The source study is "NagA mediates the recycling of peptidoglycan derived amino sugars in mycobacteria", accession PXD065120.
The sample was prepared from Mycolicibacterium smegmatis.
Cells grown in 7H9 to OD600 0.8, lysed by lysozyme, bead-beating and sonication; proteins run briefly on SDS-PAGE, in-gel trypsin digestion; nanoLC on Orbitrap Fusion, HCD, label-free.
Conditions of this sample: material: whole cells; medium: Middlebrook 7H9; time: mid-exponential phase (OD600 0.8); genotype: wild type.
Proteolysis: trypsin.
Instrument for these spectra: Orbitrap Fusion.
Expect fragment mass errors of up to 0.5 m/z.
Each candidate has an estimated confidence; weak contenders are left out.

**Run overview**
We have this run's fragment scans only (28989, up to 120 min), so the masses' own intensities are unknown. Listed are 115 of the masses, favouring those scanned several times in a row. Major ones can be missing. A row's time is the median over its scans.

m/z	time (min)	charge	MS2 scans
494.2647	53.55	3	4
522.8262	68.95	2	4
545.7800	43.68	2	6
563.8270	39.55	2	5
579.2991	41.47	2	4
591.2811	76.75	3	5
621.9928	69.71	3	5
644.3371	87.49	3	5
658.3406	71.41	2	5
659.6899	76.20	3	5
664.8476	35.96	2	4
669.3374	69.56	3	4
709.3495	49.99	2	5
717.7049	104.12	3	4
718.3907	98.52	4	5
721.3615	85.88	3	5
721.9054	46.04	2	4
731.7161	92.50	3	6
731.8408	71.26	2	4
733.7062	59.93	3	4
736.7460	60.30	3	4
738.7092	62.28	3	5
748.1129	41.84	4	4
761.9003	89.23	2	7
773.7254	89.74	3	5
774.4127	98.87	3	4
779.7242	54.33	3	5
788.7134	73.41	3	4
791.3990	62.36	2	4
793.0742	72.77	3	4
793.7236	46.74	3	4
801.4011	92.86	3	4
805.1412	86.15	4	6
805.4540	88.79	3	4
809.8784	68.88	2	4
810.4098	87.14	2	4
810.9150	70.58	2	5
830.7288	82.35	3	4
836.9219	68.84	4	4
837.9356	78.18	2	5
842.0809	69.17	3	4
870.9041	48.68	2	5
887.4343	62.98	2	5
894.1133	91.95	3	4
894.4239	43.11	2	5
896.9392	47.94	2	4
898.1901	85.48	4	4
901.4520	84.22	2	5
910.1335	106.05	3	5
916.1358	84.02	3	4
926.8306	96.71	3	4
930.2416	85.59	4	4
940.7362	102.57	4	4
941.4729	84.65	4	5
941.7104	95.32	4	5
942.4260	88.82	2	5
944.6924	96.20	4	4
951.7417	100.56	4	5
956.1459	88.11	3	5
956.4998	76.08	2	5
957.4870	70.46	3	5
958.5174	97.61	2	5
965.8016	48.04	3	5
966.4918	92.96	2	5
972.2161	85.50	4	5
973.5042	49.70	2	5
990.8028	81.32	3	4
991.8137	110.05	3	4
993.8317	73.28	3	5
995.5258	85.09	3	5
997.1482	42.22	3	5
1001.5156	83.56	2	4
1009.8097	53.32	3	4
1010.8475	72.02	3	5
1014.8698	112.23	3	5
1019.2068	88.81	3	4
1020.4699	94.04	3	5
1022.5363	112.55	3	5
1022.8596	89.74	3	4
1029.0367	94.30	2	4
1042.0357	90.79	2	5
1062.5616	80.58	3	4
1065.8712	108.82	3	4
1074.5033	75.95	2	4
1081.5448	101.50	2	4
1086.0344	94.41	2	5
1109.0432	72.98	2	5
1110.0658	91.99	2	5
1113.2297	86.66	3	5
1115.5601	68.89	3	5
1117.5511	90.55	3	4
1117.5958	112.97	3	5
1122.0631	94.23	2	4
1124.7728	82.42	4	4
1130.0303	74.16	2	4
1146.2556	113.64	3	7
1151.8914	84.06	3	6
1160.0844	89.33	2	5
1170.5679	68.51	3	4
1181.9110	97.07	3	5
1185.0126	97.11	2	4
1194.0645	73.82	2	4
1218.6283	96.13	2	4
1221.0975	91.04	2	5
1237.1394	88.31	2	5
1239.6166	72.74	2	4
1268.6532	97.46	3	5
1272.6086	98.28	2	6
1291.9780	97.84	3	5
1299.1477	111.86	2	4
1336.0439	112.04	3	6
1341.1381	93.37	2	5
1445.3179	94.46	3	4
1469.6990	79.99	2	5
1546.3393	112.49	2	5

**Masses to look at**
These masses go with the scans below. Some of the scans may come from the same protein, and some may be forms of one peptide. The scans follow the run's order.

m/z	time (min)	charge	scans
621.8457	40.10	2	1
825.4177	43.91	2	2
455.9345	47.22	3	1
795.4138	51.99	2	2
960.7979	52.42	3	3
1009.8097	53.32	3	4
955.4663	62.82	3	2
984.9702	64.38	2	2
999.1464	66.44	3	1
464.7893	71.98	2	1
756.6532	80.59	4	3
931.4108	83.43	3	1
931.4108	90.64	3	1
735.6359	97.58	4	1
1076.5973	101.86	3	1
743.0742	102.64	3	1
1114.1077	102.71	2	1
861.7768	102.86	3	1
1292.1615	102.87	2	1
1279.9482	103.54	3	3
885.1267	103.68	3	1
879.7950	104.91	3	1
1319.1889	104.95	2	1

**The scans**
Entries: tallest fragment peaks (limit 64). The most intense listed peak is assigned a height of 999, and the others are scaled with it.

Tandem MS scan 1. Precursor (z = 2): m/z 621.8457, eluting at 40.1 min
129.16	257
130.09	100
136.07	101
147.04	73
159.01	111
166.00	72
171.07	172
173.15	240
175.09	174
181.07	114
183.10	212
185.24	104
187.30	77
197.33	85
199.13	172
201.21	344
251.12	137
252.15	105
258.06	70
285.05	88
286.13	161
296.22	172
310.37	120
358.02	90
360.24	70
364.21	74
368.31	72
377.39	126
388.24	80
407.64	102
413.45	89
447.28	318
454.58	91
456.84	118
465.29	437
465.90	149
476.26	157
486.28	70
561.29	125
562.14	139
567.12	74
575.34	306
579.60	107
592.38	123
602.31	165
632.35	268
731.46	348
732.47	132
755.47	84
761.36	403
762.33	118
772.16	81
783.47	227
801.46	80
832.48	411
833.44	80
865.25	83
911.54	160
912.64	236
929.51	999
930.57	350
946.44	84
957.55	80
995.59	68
Peptide: LSLPTVANHYK (very high, 99%)
From: Fructose-bisphosphate aldolase class 1 (MSMEG_3507, A0QY23)
Annotated peaks: 129.16 = y1-H2O, 136.07 = Y immonium, 147.04 = y1, 173.15 = a2, 183.10 = b2-H2O, 201.21 = b2, 296.22 = b3-H2O, 447.28 = y3, 465.29 = y8^2+, 561.29 = y4, 632.35 = y5, 731.46 = y6, 732.47 = y6 iso1, 832.48 = y7, 833.44 = y7 iso1, 911.54 = y8-H2O, 929.51 = y8, 930.57 = y8 iso1

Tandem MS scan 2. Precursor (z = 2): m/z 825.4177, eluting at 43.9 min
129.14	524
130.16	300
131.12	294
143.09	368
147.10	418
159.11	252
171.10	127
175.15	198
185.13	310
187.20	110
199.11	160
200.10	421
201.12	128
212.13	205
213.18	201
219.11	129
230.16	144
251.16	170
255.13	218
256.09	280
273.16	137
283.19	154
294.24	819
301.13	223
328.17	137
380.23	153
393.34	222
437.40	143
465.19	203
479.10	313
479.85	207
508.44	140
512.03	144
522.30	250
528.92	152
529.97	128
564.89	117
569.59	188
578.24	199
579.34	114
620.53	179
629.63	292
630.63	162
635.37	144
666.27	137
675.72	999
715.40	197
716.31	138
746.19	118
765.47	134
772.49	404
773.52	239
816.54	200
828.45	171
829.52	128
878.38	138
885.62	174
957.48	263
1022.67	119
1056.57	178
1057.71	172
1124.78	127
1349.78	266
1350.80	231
Peptide: AAGTPDDHIHIEVFK (very high, 99%)
From: 3-ketosteroid-9-alpha-monooxygenase, ferredoxin reductase component (kshB, A0R525)
Annotated peaks: 129.14 = y1-H2O, 143.09 = b2, 147.10 = y1, 200.10 = b3, 273.16 = a4, 283.19 = b4-H2O, 294.24 = y2, 301.13 = b4, 380.23 = b5-H2O, 393.34 = y3, 508.44 = b10^2+, 512.03 = y8^2+, 522.30 = y4, 564.89 = b11^2+, 569.59 = y9^2+, 635.37 = y5, 675.72 = y11^2+, 765.47 = b8, 772.49 = y6, 773.52 = y6 iso1, 816.54 = p-H2O^2+, 878.38 = b9, 885.62 = y7, 1022.67 = y8, 1349.78 = y11, 1350.80 = y11 iso1

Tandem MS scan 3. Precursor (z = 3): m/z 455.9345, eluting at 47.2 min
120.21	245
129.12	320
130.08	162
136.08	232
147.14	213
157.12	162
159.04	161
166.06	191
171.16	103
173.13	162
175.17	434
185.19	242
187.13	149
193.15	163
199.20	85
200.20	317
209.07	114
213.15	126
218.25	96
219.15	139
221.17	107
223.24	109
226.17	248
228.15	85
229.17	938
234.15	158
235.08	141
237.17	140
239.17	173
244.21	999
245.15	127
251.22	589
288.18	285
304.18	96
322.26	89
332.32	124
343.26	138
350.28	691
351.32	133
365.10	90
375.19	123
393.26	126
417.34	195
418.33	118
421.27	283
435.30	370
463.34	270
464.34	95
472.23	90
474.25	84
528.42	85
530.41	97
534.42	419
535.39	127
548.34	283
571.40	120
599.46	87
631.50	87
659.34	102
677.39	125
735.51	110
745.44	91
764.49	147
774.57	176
Peptide: IHVLAPSGTFVPK (very high, 99%)
From: 3-ketosteroid-9-alpha-monooxygenase, ferredoxin reductase component (kshB, A0R525)
Annotated peaks: 120.21 = F immonium, 129.12 = y1-H2O, 147.14 = y1, 223.24 = a2, 226.17 = y2-H2O, 244.21 = y2, 251.22 = b2, 322.26 = a3, 343.26 = y3, 350.28 = b3, 351.32 = b3 iso1, 463.34 = b4, 464.34 = b4 iso1, 534.42 = b5, 535.39 = b5 iso1, 631.50 = b6, 735.51 = y7

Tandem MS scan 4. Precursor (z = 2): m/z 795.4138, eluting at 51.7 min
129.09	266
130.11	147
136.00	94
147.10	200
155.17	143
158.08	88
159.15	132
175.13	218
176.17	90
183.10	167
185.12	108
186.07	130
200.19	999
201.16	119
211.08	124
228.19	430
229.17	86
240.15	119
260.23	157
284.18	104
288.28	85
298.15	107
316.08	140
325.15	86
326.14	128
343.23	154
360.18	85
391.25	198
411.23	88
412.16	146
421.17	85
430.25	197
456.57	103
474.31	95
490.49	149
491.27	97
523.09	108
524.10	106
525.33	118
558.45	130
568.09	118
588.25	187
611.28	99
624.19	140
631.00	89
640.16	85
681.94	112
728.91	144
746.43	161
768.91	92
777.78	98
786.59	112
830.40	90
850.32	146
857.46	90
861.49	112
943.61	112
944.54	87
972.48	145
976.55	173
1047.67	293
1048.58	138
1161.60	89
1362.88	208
Peptide: NLDSLADDQKVMLK (very high, 99%)
From: Fructose-bisphosphate aldolase class 1 (MSMEG_3507, A0QY23)
Annotated peaks: 129.09 = y1-H2O, 147.10 = y1, 200.19 = a2, 211.08 = b2-NH3, 228.19 = b2, 260.23 = y2, 325.15 = b3-H2O, 326.14 = b3-NH3, 343.23 = b3, 391.25 = y3, 412.16 = b4-H2O, 430.25 = b4, 490.49 = y4, 525.33 = b5-H2O, 681.94 = y12^2+, 746.43 = y6, 786.59 = p-H2O^2+, 861.49 = y7, 972.48 = b9, 976.55 = y8, 1047.67 = y9, 1048.58 = y9 iso1, 1362.88 = y12

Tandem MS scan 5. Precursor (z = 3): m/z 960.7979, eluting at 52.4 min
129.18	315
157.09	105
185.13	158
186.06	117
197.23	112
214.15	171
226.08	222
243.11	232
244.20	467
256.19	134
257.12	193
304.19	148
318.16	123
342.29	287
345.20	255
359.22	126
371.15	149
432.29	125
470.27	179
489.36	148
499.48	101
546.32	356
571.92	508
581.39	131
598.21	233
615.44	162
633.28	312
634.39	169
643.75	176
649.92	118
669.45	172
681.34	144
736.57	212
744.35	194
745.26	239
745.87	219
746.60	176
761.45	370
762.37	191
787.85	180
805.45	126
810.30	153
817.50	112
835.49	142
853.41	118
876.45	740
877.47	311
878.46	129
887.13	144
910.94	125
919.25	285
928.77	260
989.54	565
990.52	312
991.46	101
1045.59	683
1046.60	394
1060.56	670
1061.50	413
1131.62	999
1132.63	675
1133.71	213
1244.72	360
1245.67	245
Peptide: VNQQQADKM[+15.9949]TSGQGFIAALDQSGGSTPK (very high, 99%)
From: Fructose-bisphosphate aldolase class 1 (MSMEG_3507, A0QY23)
Annotated peaks: 129.18 = y1-H2O, 214.15 = b2, 244.20 = y2, 342.29 = b3, 345.20 = y3, 432.29 = y4, 470.27 = b4, 489.36 = y5, 546.32 = y6, 598.21 = b5, 615.44 = y7-H2O or b11-H2O^2+, 633.28 = y7, 634.39 = y7 iso1, 669.45 = b6, 736.57 = b14-H2O^2+, 744.35 = y8-NH3, 745.26 = b14^2+, 761.45 = y8, 762.37 = y8 iso1, 817.50 = y17^2+, 876.45 = y9, 877.47 = y9 iso1, 910.94 = b17^2+, 989.54 = y10, 990.52 = y10 iso1, 1060.56 = y11, 1061.50 = y11 iso1, 1131.62 = y12, 1132.63 = y12 iso1, 1244.72 = y13, 1245.67 = y13 iso1

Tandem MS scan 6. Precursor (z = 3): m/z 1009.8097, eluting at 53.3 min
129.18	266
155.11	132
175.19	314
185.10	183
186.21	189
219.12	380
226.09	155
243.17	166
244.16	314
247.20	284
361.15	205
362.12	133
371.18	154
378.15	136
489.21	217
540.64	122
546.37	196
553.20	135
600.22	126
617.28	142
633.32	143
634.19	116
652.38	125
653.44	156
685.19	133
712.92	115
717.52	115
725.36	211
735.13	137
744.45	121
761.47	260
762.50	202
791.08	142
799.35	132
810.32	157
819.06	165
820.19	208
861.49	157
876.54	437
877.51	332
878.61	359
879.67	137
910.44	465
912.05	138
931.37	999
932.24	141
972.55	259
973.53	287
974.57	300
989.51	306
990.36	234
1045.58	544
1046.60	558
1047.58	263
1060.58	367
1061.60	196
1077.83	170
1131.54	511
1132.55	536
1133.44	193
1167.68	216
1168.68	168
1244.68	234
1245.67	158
Against scan 5, this peptide measures about 147.04 Da heavier. Recurring here: scan 5's y6, y7, y8, y9, y10, y11, y12 and y13. Moved by the same mass, divided by the ion's charge: scan 5's b2 to 361.15 (b3 here), b4 to 617.28 (b5 here), b14^2+ to 819.06 (b15^2+ here).
Peptide: M[+15.9949]VNQQQADKM[+15.9949]TSGQGFIAALDQSGGSTPK (very high, 99%)
From: Fructose-bisphosphate aldolase class 1 (MSMEG_3507, A0QY23)
Annotated peaks: 129.18 = y1-H2O, 219.12 = a2, 244.16 = y2, 247.20 = b2, 361.15 = b3, 489.21 = b4 or y5, 546.37 = y6, 600.22 = b5-NH3, 617.28 = b5, 633.32 = y7, 725.36 = y15^2+, 761.47 = y8, 799.35 = b7-NH3, 819.06 = b15^2+, 876.54 = y9, 931.37 = b8, 932.24 = b8 iso1, 989.51 = y10, 990.36 = y10 iso1, 1060.58 = y11, 1061.60 = y11 iso1, 1131.54 = y12, 1244.68 = y13, 1245.67 = y13 iso1

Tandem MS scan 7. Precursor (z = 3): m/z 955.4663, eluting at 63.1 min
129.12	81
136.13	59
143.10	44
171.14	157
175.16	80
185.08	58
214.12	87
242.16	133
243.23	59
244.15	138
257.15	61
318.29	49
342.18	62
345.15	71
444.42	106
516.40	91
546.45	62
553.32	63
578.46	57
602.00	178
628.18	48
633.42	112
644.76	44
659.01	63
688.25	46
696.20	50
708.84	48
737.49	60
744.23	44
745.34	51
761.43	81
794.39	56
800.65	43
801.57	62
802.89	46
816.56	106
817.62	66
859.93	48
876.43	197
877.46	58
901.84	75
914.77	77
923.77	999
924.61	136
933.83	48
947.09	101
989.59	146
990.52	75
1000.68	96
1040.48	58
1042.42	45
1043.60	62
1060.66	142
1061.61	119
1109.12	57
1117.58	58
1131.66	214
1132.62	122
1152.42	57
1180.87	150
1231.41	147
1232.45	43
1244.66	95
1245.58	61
Relative to scan 5, the neutral mass is about 15.99 Da lighter. The peaks in common include that scan's y6, y7, y8, y9, y10, y11, y12 and y13. Moved by the same mass, divided by the ion's charge: that scan's b14^2+ to 737.49.
Peptide: VNQQQADKMTSGQGFIAALDQSGGSTPK (very high, 99%)
From: Fructose-bisphosphate aldolase class 1 (MSMEG_3507, A0QY23)
Annotated peaks: 129.12 = y1-H2O, 214.12 = b2, 244.15 = y2, 342.18 = b3, 345.15 = y3, 546.45 = y6, 633.42 = y7, 708.84 = b13^2+, 737.49 = b14^2+, 761.43 = y8, 876.43 = y9, 877.46 = y9 iso1, 989.59 = y10, 990.52 = y10 iso1, 1060.66 = y11, 1061.61 = y11 iso1, 1131.66 = y12, 1132.62 = y12 iso1, 1231.41 = b11, 1232.45 = b11 iso1, 1244.66 = y13, 1245.58 = y13 iso1

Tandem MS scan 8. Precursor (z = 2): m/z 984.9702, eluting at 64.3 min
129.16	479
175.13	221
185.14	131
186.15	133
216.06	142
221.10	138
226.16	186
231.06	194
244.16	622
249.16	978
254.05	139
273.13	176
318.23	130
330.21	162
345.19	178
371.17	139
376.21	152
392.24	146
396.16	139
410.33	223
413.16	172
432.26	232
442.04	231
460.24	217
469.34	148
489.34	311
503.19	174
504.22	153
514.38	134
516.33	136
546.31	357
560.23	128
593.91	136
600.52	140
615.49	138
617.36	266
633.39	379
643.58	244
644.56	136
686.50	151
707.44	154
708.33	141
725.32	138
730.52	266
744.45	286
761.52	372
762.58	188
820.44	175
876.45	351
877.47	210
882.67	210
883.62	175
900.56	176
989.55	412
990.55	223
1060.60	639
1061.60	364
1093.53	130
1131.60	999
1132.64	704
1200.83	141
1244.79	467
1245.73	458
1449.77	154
Relative to scan 5, the neutral mass is about 911.45 Da lighter. Shared peaks include that scan's y6, y7, y8, y9, y10, y11, y12 and y13.
Peptide: M[+15.9949]TSGQGFIAALDQSGGSTPK (very high, 99%)
From: Fructose-bisphosphate aldolase class 1 (MSMEG_3507, A0QY23)
Annotated peaks: 129.16 = y1-H2O, 221.10 = a2, 226.16 = y2-H2O, 231.06 = b2-H2O, 244.16 = y2, 249.16 = b2, 318.23 = b3-H2O, 345.19 = y3, 376.21 = b4-NH3, 432.26 = y4, 489.34 = y5, 503.19 = b5-H2O, 546.31 = y6, 560.23 = b6-H2O, 633.39 = y7, 707.44 = b7-H2O, 725.32 = b7, 744.45 = y8-NH3, 761.52 = y8, 762.58 = y8 iso1, 820.44 = b8-H2O, 876.45 = y9, 877.47 = y9 iso1, 989.55 = y10, 990.55 = y10 iso1, 1060.60 = y11, 1061.60 = y11 iso1, 1093.53 = b11, 1131.60 = y12, 1132.64 = y12 iso1, 1244.79 = y13, 1245.73 = y13 iso1

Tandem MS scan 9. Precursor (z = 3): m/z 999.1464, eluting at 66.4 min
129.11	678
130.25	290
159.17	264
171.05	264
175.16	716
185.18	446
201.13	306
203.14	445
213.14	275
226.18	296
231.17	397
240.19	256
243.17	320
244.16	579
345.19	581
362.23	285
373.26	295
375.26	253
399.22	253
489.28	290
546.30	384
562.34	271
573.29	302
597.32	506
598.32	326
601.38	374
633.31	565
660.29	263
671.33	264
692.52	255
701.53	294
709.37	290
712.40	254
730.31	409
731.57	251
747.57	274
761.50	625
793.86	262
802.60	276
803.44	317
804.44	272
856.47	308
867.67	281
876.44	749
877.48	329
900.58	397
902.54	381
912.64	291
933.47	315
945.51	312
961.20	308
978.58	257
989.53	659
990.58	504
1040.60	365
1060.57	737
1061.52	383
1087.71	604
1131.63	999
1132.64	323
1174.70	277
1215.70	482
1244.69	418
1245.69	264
Relative to scan 6, this peptide measures about 31.99 Da lighter. Recurring here: scan 6's y6, y7, y8, y9, y10, y11, y12 and y13.
Peptide: MVNQQQADKMTSGQGFIAALDQSGGSTPK (very high, 99%)
From: Fructose-bisphosphate aldolase class 1 (MSMEG_3507, A0QY23)
Annotated peaks: 129.11 = y1-H2O, 203.14 = a2, 213.14 = b2-H2O, 226.18 = y2-H2O, 231.17 = b2, 244.16 = y2, 345.19 = b3 or y3, 489.28 = y5, 546.30 = y6, 601.38 = b5, 633.31 = y7, 712.40 = b6-NH3, 761.50 = y8, 793.86 = b15-H2O^2+, 867.67 = b16-H2O^2+, 876.44 = y9, 877.48 = y9 iso1, 989.53 = y10, 990.58 = y10 iso1, 1060.57 = y11, 1061.52 = y11 iso1, 1131.63 = y12, 1132.64 = y12 iso1, 1174.70 = b10, 1244.69 = y13, 1245.69 = y13 iso1

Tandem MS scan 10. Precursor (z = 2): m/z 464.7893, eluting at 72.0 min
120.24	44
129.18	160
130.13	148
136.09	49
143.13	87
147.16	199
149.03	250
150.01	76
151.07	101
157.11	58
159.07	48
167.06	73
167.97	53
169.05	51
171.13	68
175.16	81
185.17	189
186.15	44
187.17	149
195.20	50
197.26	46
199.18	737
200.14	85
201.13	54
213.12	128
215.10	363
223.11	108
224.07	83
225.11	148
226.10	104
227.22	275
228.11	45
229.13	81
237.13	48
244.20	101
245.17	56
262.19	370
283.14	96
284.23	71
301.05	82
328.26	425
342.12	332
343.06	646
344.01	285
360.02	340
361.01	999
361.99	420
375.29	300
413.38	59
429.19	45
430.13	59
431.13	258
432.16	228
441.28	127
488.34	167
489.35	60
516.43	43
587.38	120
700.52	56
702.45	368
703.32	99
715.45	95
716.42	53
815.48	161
Peptide: LLDVLLDK (very high, 99%)
From: 3-ketosteroid-9-alpha-monooxygenase, ferredoxin reductase component (kshB, A0R525)
Annotated peaks: 129.18 = y1-H2O, 147.16 = y1, 199.18 = a2, 227.22 = b2, 244.20 = y2-H2O, 262.19 = y2, 342.12 = b3, 375.29 = y3, 413.38 = a4, 441.28 = b4, 488.34 = y4, 489.35 = y4 iso1, 587.38 = y5, 702.45 = y6, 703.32 = y6 iso1, 815.48 = y7

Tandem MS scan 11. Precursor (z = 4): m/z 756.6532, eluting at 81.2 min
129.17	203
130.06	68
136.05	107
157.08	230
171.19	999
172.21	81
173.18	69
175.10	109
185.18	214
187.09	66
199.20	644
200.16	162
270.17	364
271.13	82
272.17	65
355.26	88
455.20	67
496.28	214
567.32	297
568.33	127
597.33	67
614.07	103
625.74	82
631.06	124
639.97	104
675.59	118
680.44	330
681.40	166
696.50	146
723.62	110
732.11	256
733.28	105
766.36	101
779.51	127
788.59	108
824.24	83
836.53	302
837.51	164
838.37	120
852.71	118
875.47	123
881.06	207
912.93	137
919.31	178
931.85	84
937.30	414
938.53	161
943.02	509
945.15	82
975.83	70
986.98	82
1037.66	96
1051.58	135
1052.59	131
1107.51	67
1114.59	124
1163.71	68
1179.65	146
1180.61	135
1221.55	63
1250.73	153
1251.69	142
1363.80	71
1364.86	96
Peptide: VVALSGGYSRDEANKLLAQNTGVIASFSR (very high, 99%)
From: Fructose-bisphosphate aldolase class 1 (MSMEG_3507, A0QY23)
Annotated peaks: 136.05 = Y immonium, 157.08 = y1-H2O, 171.19 = a2, 175.10 = y1, 199.20 = b2, 270.17 = b3, 355.26 = a4, 496.28 = y4, 567.32 = y5, 568.33 = y5 iso1, 597.33 = y17^3+, 680.44 = y6, 681.40 = y6 iso1, 696.50 = b20^3+, 779.51 = y7, 836.53 = y8, 837.51 = y8 iso1, 975.83 = y28^3+, 986.98 = b19^2+, 1051.58 = y10, 1163.71 = b23-H2O^2+, 1179.65 = y11, 1180.61 = y11 iso1, 1250.73 = y12, 1251.69 = y12 iso1, 1363.80 = y13

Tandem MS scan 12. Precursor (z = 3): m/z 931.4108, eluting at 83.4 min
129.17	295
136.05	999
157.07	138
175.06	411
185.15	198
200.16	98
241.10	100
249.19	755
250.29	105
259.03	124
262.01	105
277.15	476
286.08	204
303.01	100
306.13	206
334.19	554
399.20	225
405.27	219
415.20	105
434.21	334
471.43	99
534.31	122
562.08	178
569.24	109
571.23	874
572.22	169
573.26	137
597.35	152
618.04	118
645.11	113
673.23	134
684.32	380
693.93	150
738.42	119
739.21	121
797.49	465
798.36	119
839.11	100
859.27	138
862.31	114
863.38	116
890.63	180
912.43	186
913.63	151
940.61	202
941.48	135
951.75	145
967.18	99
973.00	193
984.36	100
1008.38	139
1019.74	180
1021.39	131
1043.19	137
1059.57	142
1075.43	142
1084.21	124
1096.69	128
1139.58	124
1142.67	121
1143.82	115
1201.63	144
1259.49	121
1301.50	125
Peptide: LYGVEESAYSNEDEM[+15.9949]FDLIHQMR (very high, 99%)
From: Fructose-bisphosphate aldolase class 1 (MSMEG_3507, A0QY23)
Annotated peaks: 136.05 = Y immonium, 157.07 = y1-H2O, 175.06 = y1, 249.19 = a2, 259.03 = b2-H2O, 277.15 = b2, 286.08 = y4^2+, 306.13 = y2, 334.19 = b3, 399.20 = y6^2+, 405.27 = a4, 415.20 = b4-H2O, 434.21 = y3, 534.31 = a5, 571.23 = y4, 572.22 = y4 iso1, 673.23 = b6-H2O, 684.32 = y5, 797.49 = y6, 798.36 = y6 iso1, 912.43 = y7, 1008.38 = y16^2+, 1059.57 = y8

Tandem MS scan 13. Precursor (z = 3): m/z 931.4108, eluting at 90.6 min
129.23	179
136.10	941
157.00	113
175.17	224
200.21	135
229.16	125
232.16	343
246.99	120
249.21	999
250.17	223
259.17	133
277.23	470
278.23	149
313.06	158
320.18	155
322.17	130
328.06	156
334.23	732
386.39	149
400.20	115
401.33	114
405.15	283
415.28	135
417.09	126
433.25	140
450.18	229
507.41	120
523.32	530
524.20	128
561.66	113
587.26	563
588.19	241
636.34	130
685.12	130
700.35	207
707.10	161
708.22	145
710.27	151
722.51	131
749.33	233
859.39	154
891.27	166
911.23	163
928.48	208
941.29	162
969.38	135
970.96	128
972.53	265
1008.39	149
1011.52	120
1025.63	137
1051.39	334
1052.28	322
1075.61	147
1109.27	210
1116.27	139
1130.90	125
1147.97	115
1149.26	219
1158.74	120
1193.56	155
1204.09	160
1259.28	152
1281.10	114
The same precursor as scan 12, but 7 min later. A modification may sit on another residue here, which would move the fragments between the two sites. Recurring here: scan 12's b2, b3 and y1.
Peptide: LYGVEESAYSNEDEMFDLIHQM[+15.9949]R (very high, 99%)
From: Fructose-bisphosphate aldolase class 1 (MSMEG_3507, A0QY23)
Annotated peaks: 136.10 = Y immonium, 175.17 = y1, 249.21 = a2, 259.17 = b2-H2O, 277.23 = b2, 322.17 = y2, 334.23 = b3, 415.28 = b4-H2O, 433.25 = b4, 450.18 = y3, 587.26 = y4, 588.19 = y4 iso1, 700.35 = y5, 859.39 = b15^2+, 928.48 = y7, 972.53 = y15^2+, 1051.39 = y17^2+, 1075.61 = y8, 1116.27 = y18^2+

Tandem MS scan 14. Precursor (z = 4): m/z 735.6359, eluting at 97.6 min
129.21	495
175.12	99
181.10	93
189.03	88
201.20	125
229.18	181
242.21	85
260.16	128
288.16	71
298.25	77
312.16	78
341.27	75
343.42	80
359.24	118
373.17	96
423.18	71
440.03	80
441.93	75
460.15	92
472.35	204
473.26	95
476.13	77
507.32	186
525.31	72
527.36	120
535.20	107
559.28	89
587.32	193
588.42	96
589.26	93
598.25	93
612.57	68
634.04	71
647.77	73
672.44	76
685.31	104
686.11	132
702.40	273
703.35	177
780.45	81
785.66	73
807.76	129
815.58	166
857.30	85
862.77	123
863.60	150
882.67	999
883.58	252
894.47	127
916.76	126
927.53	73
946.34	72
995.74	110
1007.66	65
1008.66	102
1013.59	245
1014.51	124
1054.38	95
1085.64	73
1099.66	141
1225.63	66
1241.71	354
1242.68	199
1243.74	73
Peptide: IDKGLAEEADGVQLMKPMPTLDDLLAR (very high, 99%)
From: Fructose-bisphosphate aldolase class 1 (MSMEG_3507, A0QY23)
Annotated peaks: 175.12 = y1, 201.20 = a2, 229.18 = b2, 341.27 = y3-H2O, 359.24 = y3, 472.35 = y4, 507.32 = y9^2+, 527.36 = b5, 587.32 = y5, 588.42 = y5 iso1, 598.25 = b6, 685.31 = y6-NH3 or y12^2+, 702.40 = y6, 807.76 = y14^2+, 815.58 = y7, 927.53 = b9, 1013.59 = y9, 1014.51 = y9 iso1, 1099.66 = b11, 1225.63 = b23-H2O^2+, 1241.71 = y11, 1242.68 = y11 iso1

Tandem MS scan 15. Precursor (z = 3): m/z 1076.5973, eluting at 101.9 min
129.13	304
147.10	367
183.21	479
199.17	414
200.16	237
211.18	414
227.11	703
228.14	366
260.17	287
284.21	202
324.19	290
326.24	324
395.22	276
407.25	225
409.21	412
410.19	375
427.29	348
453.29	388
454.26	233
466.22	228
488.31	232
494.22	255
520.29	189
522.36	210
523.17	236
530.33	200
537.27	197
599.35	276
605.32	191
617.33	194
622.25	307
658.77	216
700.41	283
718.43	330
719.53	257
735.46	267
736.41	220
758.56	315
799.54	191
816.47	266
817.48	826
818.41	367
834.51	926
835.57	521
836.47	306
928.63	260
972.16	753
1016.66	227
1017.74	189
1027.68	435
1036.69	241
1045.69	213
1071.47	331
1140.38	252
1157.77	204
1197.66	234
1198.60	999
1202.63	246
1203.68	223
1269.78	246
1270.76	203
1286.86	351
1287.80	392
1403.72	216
Peptide: QVLSHGLVPIIEPEVTISIADKAEAEDLLK (very high, 99%)
From: Fructose-bisphosphate aldolase class 1 (MSMEG_3507, A0QY23)
Annotated peaks: 129.13 = y1-H2O, 147.10 = y1, 260.17 = y2, 324.19 = b3-NH3, 409.21 = y7^2+, 466.22 = b9^2+, 488.31 = y4, 523.17 = b10^2+, 599.35 = y5-H2O, 605.32 = b6-NH3, 617.33 = y5, 622.25 = b6, 718.43 = b7-NH3, 735.46 = b7, 758.56 = y14^2+, 816.47 = b8-H2O, 817.48 = y7, 818.41 = y7 iso1, 834.51 = b8, 835.57 = b8 iso1, 1016.66 = y9 or a10, 1140.38 = y21-H2O^2+, 1157.77 = b11, 1202.63 = y11, 1203.68 = y11 iso1, 1269.78 = b12-NH3, 1286.86 = b12

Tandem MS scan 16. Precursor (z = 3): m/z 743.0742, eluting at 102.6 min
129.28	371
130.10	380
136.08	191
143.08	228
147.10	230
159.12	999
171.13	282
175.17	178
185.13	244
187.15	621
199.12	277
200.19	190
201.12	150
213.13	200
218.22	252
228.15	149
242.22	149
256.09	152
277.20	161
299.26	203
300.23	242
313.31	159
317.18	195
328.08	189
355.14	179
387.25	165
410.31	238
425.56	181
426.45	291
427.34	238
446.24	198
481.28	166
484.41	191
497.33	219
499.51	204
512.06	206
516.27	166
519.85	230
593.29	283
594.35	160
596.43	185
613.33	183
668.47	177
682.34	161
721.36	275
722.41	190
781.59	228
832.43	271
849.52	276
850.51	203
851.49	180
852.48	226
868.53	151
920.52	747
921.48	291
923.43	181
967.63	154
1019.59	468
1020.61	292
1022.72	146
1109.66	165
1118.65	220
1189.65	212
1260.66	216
Peptide: SVIGAANPTGVAAVVAQQFEVAK (very high, 99%)
From: Fructose-bisphosphate aldolase class 1 (MSMEG_3507, A0QY23)
Annotated peaks: 129.28 = y1-H2O, 130.10 = y1-NH3, 147.10 = y1, 159.12 = a2, 187.15 = b2, 218.22 = y2, 299.26 = y3-H2O, 300.23 = b3, 317.18 = y3, 410.31 = b5-H2O, 446.24 = y4, 481.28 = b6-H2O, 484.41 = b11^2+, 519.85 = b12^2+, 593.29 = y5, 613.33 = b7, 721.36 = y6, 832.43 = y7-NH3, 849.52 = y7, 868.53 = b10, 920.52 = y8, 921.48 = y8 iso1, 967.63 = b11, 1019.59 = y9, 1109.66 = b13, 1118.65 = y10, 1189.65 = y11, 1260.66 = y12

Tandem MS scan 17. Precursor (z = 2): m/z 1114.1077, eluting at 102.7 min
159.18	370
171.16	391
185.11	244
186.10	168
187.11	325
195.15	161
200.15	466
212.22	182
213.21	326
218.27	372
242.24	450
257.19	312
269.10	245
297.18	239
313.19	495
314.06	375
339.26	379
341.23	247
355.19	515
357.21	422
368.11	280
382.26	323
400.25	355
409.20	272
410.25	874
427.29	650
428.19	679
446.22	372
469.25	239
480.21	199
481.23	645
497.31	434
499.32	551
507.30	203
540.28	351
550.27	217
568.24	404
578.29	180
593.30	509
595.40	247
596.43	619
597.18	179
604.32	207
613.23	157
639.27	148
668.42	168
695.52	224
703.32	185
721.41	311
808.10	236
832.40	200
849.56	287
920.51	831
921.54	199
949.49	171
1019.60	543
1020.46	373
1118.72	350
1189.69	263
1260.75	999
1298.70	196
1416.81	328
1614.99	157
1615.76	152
Same neutral mass as scan 16, at another charge and at about the same time. Shared peaks include that scan's y5, y6, y7, y8, y9, y10, y11 and y12.
Peptide: SVIGAANPTGVAAVVAQQFEVAK (very high, 99%)
From: Fructose-bisphosphate aldolase class 1 (MSMEG_3507, A0QY23)
Annotated peaks: 159.18 = a2, 187.11 = b2, 200.15 = y2-H2O, 218.27 = y2, 339.26 = b4-H2O, 357.21 = b4, 400.25 = a5, 410.25 = b5-H2O, 428.19 = b5, 446.22 = y4, 481.23 = b6-H2O, 499.32 = b6, 593.30 = y5, 595.40 = b7-H2O or y11^2+, 596.43 = b7-NH3, 613.23 = b7, 703.32 = y6-H2O, 721.41 = y6, 808.10 = y16^2+, 832.40 = y7-NH3, 849.56 = y7, 920.51 = y8, 921.54 = y8 iso1, 949.49 = b11-H2O, 1019.60 = y9, 1020.46 = y9 iso1, 1118.72 = y10, 1189.69 = y11, 1260.75 = y12, 1416.81 = y14, 1614.99 = y16

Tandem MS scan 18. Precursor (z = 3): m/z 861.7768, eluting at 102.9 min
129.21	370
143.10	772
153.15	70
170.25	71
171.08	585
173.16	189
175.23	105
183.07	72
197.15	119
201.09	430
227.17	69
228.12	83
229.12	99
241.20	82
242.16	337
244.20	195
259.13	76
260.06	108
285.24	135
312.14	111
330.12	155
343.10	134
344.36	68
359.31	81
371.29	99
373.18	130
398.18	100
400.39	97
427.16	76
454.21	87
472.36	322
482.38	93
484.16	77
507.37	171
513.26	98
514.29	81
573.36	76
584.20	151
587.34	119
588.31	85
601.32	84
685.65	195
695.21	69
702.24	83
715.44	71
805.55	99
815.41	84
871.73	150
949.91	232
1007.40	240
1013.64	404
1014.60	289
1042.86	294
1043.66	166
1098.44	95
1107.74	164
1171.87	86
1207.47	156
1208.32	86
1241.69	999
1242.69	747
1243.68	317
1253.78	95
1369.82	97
Against scan 14, this peptide measures about 356.21 Da lighter. The peaks in common include that scan's y1, y3, y4, y5, y7, y9, y9^2+ and y11. Moved by the same mass: that scan's b5 to 171.08 (b2 here), b6 to 242.16 (b3 here).
Peptide: GLAEEADGVQLMKPMPTLDDLLAR (very high, 99%)
From: Fructose-bisphosphate aldolase class 1 (MSMEG_3507, A0QY23)
Annotated peaks: 143.10 = a2, 153.15 = b2-H2O, 171.08 = b2, 175.23 = y1, 229.12 = y2-NH3, 242.16 = b3, 359.31 = y3, 371.29 = b4, 472.36 = y4, 507.37 = y9^2+, 587.34 = y5, 685.65 = y12^2+, 715.44 = a8, 815.41 = y7, 871.73 = y15^2+, 949.91 = y17^2+, 1007.40 = y18^2+, 1013.64 = y9, 1014.60 = y9 iso1, 1042.86 = y19^2+, 1171.87 = y21^2+, 1207.47 = y22^2+, 1241.69 = y11, 1242.69 = y11 iso1, 1369.82 = y12

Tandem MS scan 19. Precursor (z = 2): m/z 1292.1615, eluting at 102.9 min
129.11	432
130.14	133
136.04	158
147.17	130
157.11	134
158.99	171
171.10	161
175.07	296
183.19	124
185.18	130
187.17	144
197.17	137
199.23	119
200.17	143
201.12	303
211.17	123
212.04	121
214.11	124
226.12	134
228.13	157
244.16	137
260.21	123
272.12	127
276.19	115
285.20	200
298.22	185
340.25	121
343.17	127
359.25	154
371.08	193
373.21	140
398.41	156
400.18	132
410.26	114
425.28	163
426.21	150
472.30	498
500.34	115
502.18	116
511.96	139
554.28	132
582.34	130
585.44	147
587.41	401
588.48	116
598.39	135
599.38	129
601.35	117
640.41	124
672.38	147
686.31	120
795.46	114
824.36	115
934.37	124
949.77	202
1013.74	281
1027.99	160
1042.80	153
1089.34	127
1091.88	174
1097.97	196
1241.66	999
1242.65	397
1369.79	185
The same neutral mass as scan 18, in a different charge state and at about the same time. Recurring here: that scan's y1, y3, y4, y5, y11, y12, y17^2+ and y19^2+.
Peptide: GLAEEADGVQLMKPMPTLDDLLAR (high, 90%)
From: Fructose-bisphosphate aldolase class 1 (MSMEG_3507, A0QY23)
Annotated peaks: 157.11 = y1-H2O, 171.10 = b2, 175.07 = y1, 214.11 = a3, 228.13 = y2-H2O, 343.17 = a4, 359.25 = y3, 371.08 = b4, 472.30 = y4, 500.34 = b5, 587.41 = y5, 588.48 = y5 iso1, 686.31 = b7, 824.36 = b9-H2O, 949.77 = y17^2+, 1042.80 = y19^2+, 1241.66 = y11, 1242.65 = y11 iso1, 1369.79 = y12

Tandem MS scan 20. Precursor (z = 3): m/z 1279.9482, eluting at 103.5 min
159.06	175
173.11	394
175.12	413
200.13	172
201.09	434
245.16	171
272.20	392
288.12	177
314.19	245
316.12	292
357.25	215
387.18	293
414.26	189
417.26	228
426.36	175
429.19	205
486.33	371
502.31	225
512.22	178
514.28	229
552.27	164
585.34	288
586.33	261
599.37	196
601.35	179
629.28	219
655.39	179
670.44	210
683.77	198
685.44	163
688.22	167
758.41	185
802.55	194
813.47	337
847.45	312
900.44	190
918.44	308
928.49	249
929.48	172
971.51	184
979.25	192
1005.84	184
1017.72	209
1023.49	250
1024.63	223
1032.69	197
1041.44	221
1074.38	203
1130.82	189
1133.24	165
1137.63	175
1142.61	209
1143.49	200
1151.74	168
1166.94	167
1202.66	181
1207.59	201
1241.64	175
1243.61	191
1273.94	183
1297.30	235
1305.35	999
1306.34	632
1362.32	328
Peptide: SLESDPFAAVVIPEDDGDDQGPATAVVTLDGTTHEIR (high, 90%)
From: 3-ketosteroid-9-alpha-monooxygenase, ferredoxin reductase component (kshB, A0R525)
Annotated peaks: 173.11 = a2, 175.12 = y1, 201.09 = b2, 288.12 = y2, 417.26 = y3 or b4, 514.28 = b5-H2O, 601.35 = a6, 629.28 = b6, 655.39 = y5, 758.41 = b7-H2O, 813.47 = y7, 847.45 = b8, 900.44 = b9-H2O, 918.44 = b9, 928.49 = y8, 1023.49 = y9-H2O, 1041.44 = y9, 1142.61 = y10, 1241.64 = y11, 1273.94 = p-H2O^3+, 1305.35 = y25^2+

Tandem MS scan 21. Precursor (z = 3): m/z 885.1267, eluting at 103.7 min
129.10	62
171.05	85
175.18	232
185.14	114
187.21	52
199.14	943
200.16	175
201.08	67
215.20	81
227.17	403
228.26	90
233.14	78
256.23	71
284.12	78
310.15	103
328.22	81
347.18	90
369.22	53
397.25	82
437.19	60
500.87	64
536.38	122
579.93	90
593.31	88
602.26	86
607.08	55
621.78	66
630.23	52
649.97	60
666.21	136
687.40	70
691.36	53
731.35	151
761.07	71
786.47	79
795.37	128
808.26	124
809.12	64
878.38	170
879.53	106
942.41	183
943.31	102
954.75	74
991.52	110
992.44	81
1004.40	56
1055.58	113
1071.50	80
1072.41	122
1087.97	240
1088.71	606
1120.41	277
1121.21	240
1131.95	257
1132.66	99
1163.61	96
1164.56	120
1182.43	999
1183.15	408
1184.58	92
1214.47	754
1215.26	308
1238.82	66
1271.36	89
Peptide: IITSPSFGGDRVLAAILFEQTM[+15.9949]DR (very high, 99%)
From: Fructose-bisphosphate aldolase class 1 (MSMEG_3507, A0QY23)
Annotated peaks: 175.18 = y1, 199.14 = a2, 227.17 = b2, 328.22 = b3, 397.25 = b4-H2O, 437.19 = y3, 607.08 = b12-H2O^2+, 666.21 = y5, 786.47 = b8-NH3, 795.37 = y6, 942.41 = y7, 943.31 = y7 iso1, 954.75 = y17^2+, 1055.58 = y8, 1071.50 = y19^2+, 1120.41 = y20^2+, 1163.61 = y21^2+, 1182.43 = b22^2+, 1214.47 = y22^2+

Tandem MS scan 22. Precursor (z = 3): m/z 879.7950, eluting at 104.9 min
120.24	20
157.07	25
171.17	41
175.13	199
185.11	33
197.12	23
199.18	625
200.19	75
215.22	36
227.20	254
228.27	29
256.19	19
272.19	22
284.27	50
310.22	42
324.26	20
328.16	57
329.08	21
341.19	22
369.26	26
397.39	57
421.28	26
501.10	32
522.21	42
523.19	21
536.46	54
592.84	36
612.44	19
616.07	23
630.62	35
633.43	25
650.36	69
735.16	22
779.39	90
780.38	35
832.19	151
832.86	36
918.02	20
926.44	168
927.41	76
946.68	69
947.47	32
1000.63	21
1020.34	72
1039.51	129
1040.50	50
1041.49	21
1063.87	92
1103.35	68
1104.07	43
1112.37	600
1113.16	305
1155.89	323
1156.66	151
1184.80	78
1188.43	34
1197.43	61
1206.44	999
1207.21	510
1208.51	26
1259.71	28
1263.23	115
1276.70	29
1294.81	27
Relative to scan 21, this peptide measures about 16.00 Da lighter. Recurring here: that scan's b2, b3 and y1. Moved by the same mass: that scan's y3 to 421.28, y5 to 650.36, y6 to 779.39, y7 to 926.44, y8 to 1039.51.
Peptide: IITSPSFGGDRVLAAILFEQTMDR (very high, 99%)
From: Fructose-bisphosphate aldolase class 1 (MSMEG_3507, A0QY23)
Annotated peaks: 120.24 = F immonium, 175.13 = y1, 199.18 = a2, 227.20 = b2, 272.19 = y2-H2O, 310.22 = b3-H2O, 328.16 = b3, 421.28 = y3, 522.21 = y4, 616.07 = b12^2+, 650.36 = y5, 779.39 = y6, 780.38 = y6 iso1, 832.19 = y14^2+, 918.02 = y16^2+, 926.44 = y7, 927.41 = y7 iso1, 946.68 = y17^2+, 1039.51 = y8, 1040.50 = y8 iso1, 1063.87 = y19^2+, 1112.37 = y20^2+, 1155.89 = y21^2+, 1206.44 = y22^2+, 1276.70 = y11-H2O, 1294.81 = y11

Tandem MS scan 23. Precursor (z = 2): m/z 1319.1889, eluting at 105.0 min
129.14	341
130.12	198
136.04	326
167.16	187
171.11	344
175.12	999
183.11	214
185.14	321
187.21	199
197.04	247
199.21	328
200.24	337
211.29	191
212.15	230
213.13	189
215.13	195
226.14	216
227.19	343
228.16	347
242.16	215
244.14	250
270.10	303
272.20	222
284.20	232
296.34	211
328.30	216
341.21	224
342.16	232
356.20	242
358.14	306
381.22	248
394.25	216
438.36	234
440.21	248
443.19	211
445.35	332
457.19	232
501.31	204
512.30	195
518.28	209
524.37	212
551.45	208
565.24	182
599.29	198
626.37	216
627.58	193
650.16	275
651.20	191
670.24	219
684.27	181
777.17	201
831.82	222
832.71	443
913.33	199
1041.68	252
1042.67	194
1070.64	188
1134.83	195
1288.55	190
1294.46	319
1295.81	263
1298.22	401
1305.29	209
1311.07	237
The same neutral mass as scan 22, in a different charge state and at about the same time. Shared peaks include that scan's b2, b3, y1, y5, y11 and y14^2+.
Peptide: IITSPSFGGDRVLAAILFEQTMDR (high, 90%)
From: Fructose-bisphosphate aldolase class 1 (MSMEG_3507, A0QY23)
Annotated peaks: 175.12 = y1, 199.21 = a2, 227.19 = b2, 328.30 = b3, 512.30 = b5, 599.29 = b6, 650.16 = y5, 831.82 = y14^2+, 1294.46 = y11

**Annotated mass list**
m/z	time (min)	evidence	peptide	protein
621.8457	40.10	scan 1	LSLPTVANHYK	Fructose-bisphosphate aldolase class 1 (A0QY23)
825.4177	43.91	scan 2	AAGTPDDHIHIEVFK	kshB
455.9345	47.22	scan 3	IHVLAPSGTFVPK	kshB
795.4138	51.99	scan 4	NLDSLADDQKVMLK	Fructose-bisphosphate aldolase class 1 (A0QY23)
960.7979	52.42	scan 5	VNQQQADKM[+15.9949]TSGQGFIAALDQSGGSTPK	Fructose-bisphosphate aldolase class 1 (A0QY23)
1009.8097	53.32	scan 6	M[+15.9949]VNQQQADKM[+15.9949]TSGQGFIAALDQSGGSTPK	Fructose-bisphosphate aldolase class 1 (A0QY23)
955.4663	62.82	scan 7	VNQQQADKMTSGQGFIAALDQSGGSTPK	Fructose-bisphosphate aldolase class 1 (A0QY23)
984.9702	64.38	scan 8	M[+15.9949]TSGQGFIAALDQSGGSTPK	Fructose-bisphosphate aldolase class 1 (A0QY23)
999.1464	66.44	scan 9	MVNQQQADKMTSGQGFIAALDQSGGSTPK	Fructose-bisphosphate aldolase class 1 (A0QY23)
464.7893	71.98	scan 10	LLDVLLDK	kshB
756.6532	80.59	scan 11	VVALSGGYSRDEANKLLAQNTGVIASFSR	Fructose-bisphosphate aldolase class 1 (A0QY23)
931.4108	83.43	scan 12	LYGVEESAYSNEDEM[+15.9949]FDLIHQMR	Fructose-bisphosphate aldolase class 1 (A0QY23)
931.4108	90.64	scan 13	LYGVEESAYSNEDEMFDLIHQM[+15.9949]R	Fructose-bisphosphate aldolase class 1 (A0QY23)
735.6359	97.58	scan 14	IDKGLAEEADGVQLMKPMPTLDDLLAR	Fructose-bisphosphate aldolase class 1 (A0QY23)
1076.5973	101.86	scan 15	QVLSHGLVPIIEPEVTISIADKAEAEDLLK	Fructose-bisphosphate aldolase class 1 (A0QY23)
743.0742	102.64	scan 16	SVIGAANPTGVAAVVAQQFEVAK	Fructose-bisphosphate aldolase class 1 (A0QY23)
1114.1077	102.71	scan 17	SVIGAANPTGVAAVVAQQFEVAK	Fructose-bisphosphate aldolase class 1 (A0QY23)
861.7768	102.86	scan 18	GLAEEADGVQLMKPMPTLDDLLAR	Fructose-bisphosphate aldolase class 1 (A0QY23)
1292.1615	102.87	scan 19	GLAEEADGVQLMKPMPTLDDLLAR	Fructose-bisphosphate aldolase class 1 (A0QY23)
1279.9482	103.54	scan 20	SLESDPFAAVVIPEDDGDDQGPATAVVTLDGTTHEIR	kshB
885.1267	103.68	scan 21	IITSPSFGGDRVLAAILFEQTM[+15.9949]DR	Fructose-bisphosphate aldolase class 1 (A0QY23)
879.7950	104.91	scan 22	IITSPSFGGDRVLAAILFEQTMDR	Fructose-bisphosphate aldolase class 1 (A0QY23)
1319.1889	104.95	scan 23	IITSPSFGGDRVLAAILFEQTMDR	Fructose-bisphosphate aldolase class 1 (A0QY23)

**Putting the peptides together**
- Scans 1, 4, 5, 6, 7, 8, 9, 11, 12, 13, 14, 15, 16, 17, 18, 19, 21, 22 and 23: 12 peptides of Fructose-bisphosphate aldolase class 1 (MSMEG_3507, A0QY23). These scans cover residues 1-29, 33-55, 58-81, 104-130, 143-195, 201-225 and 236-264 of its 297 residues.
- Scans 2, 3, 10 and 20: 4 peptides of 3-ketosteroid-9-alpha-monooxygenase, ferredoxin reductase component (kshB, A0R525). These scans cover residues 105-117, 227-278 and 285-292 of its 353 residues.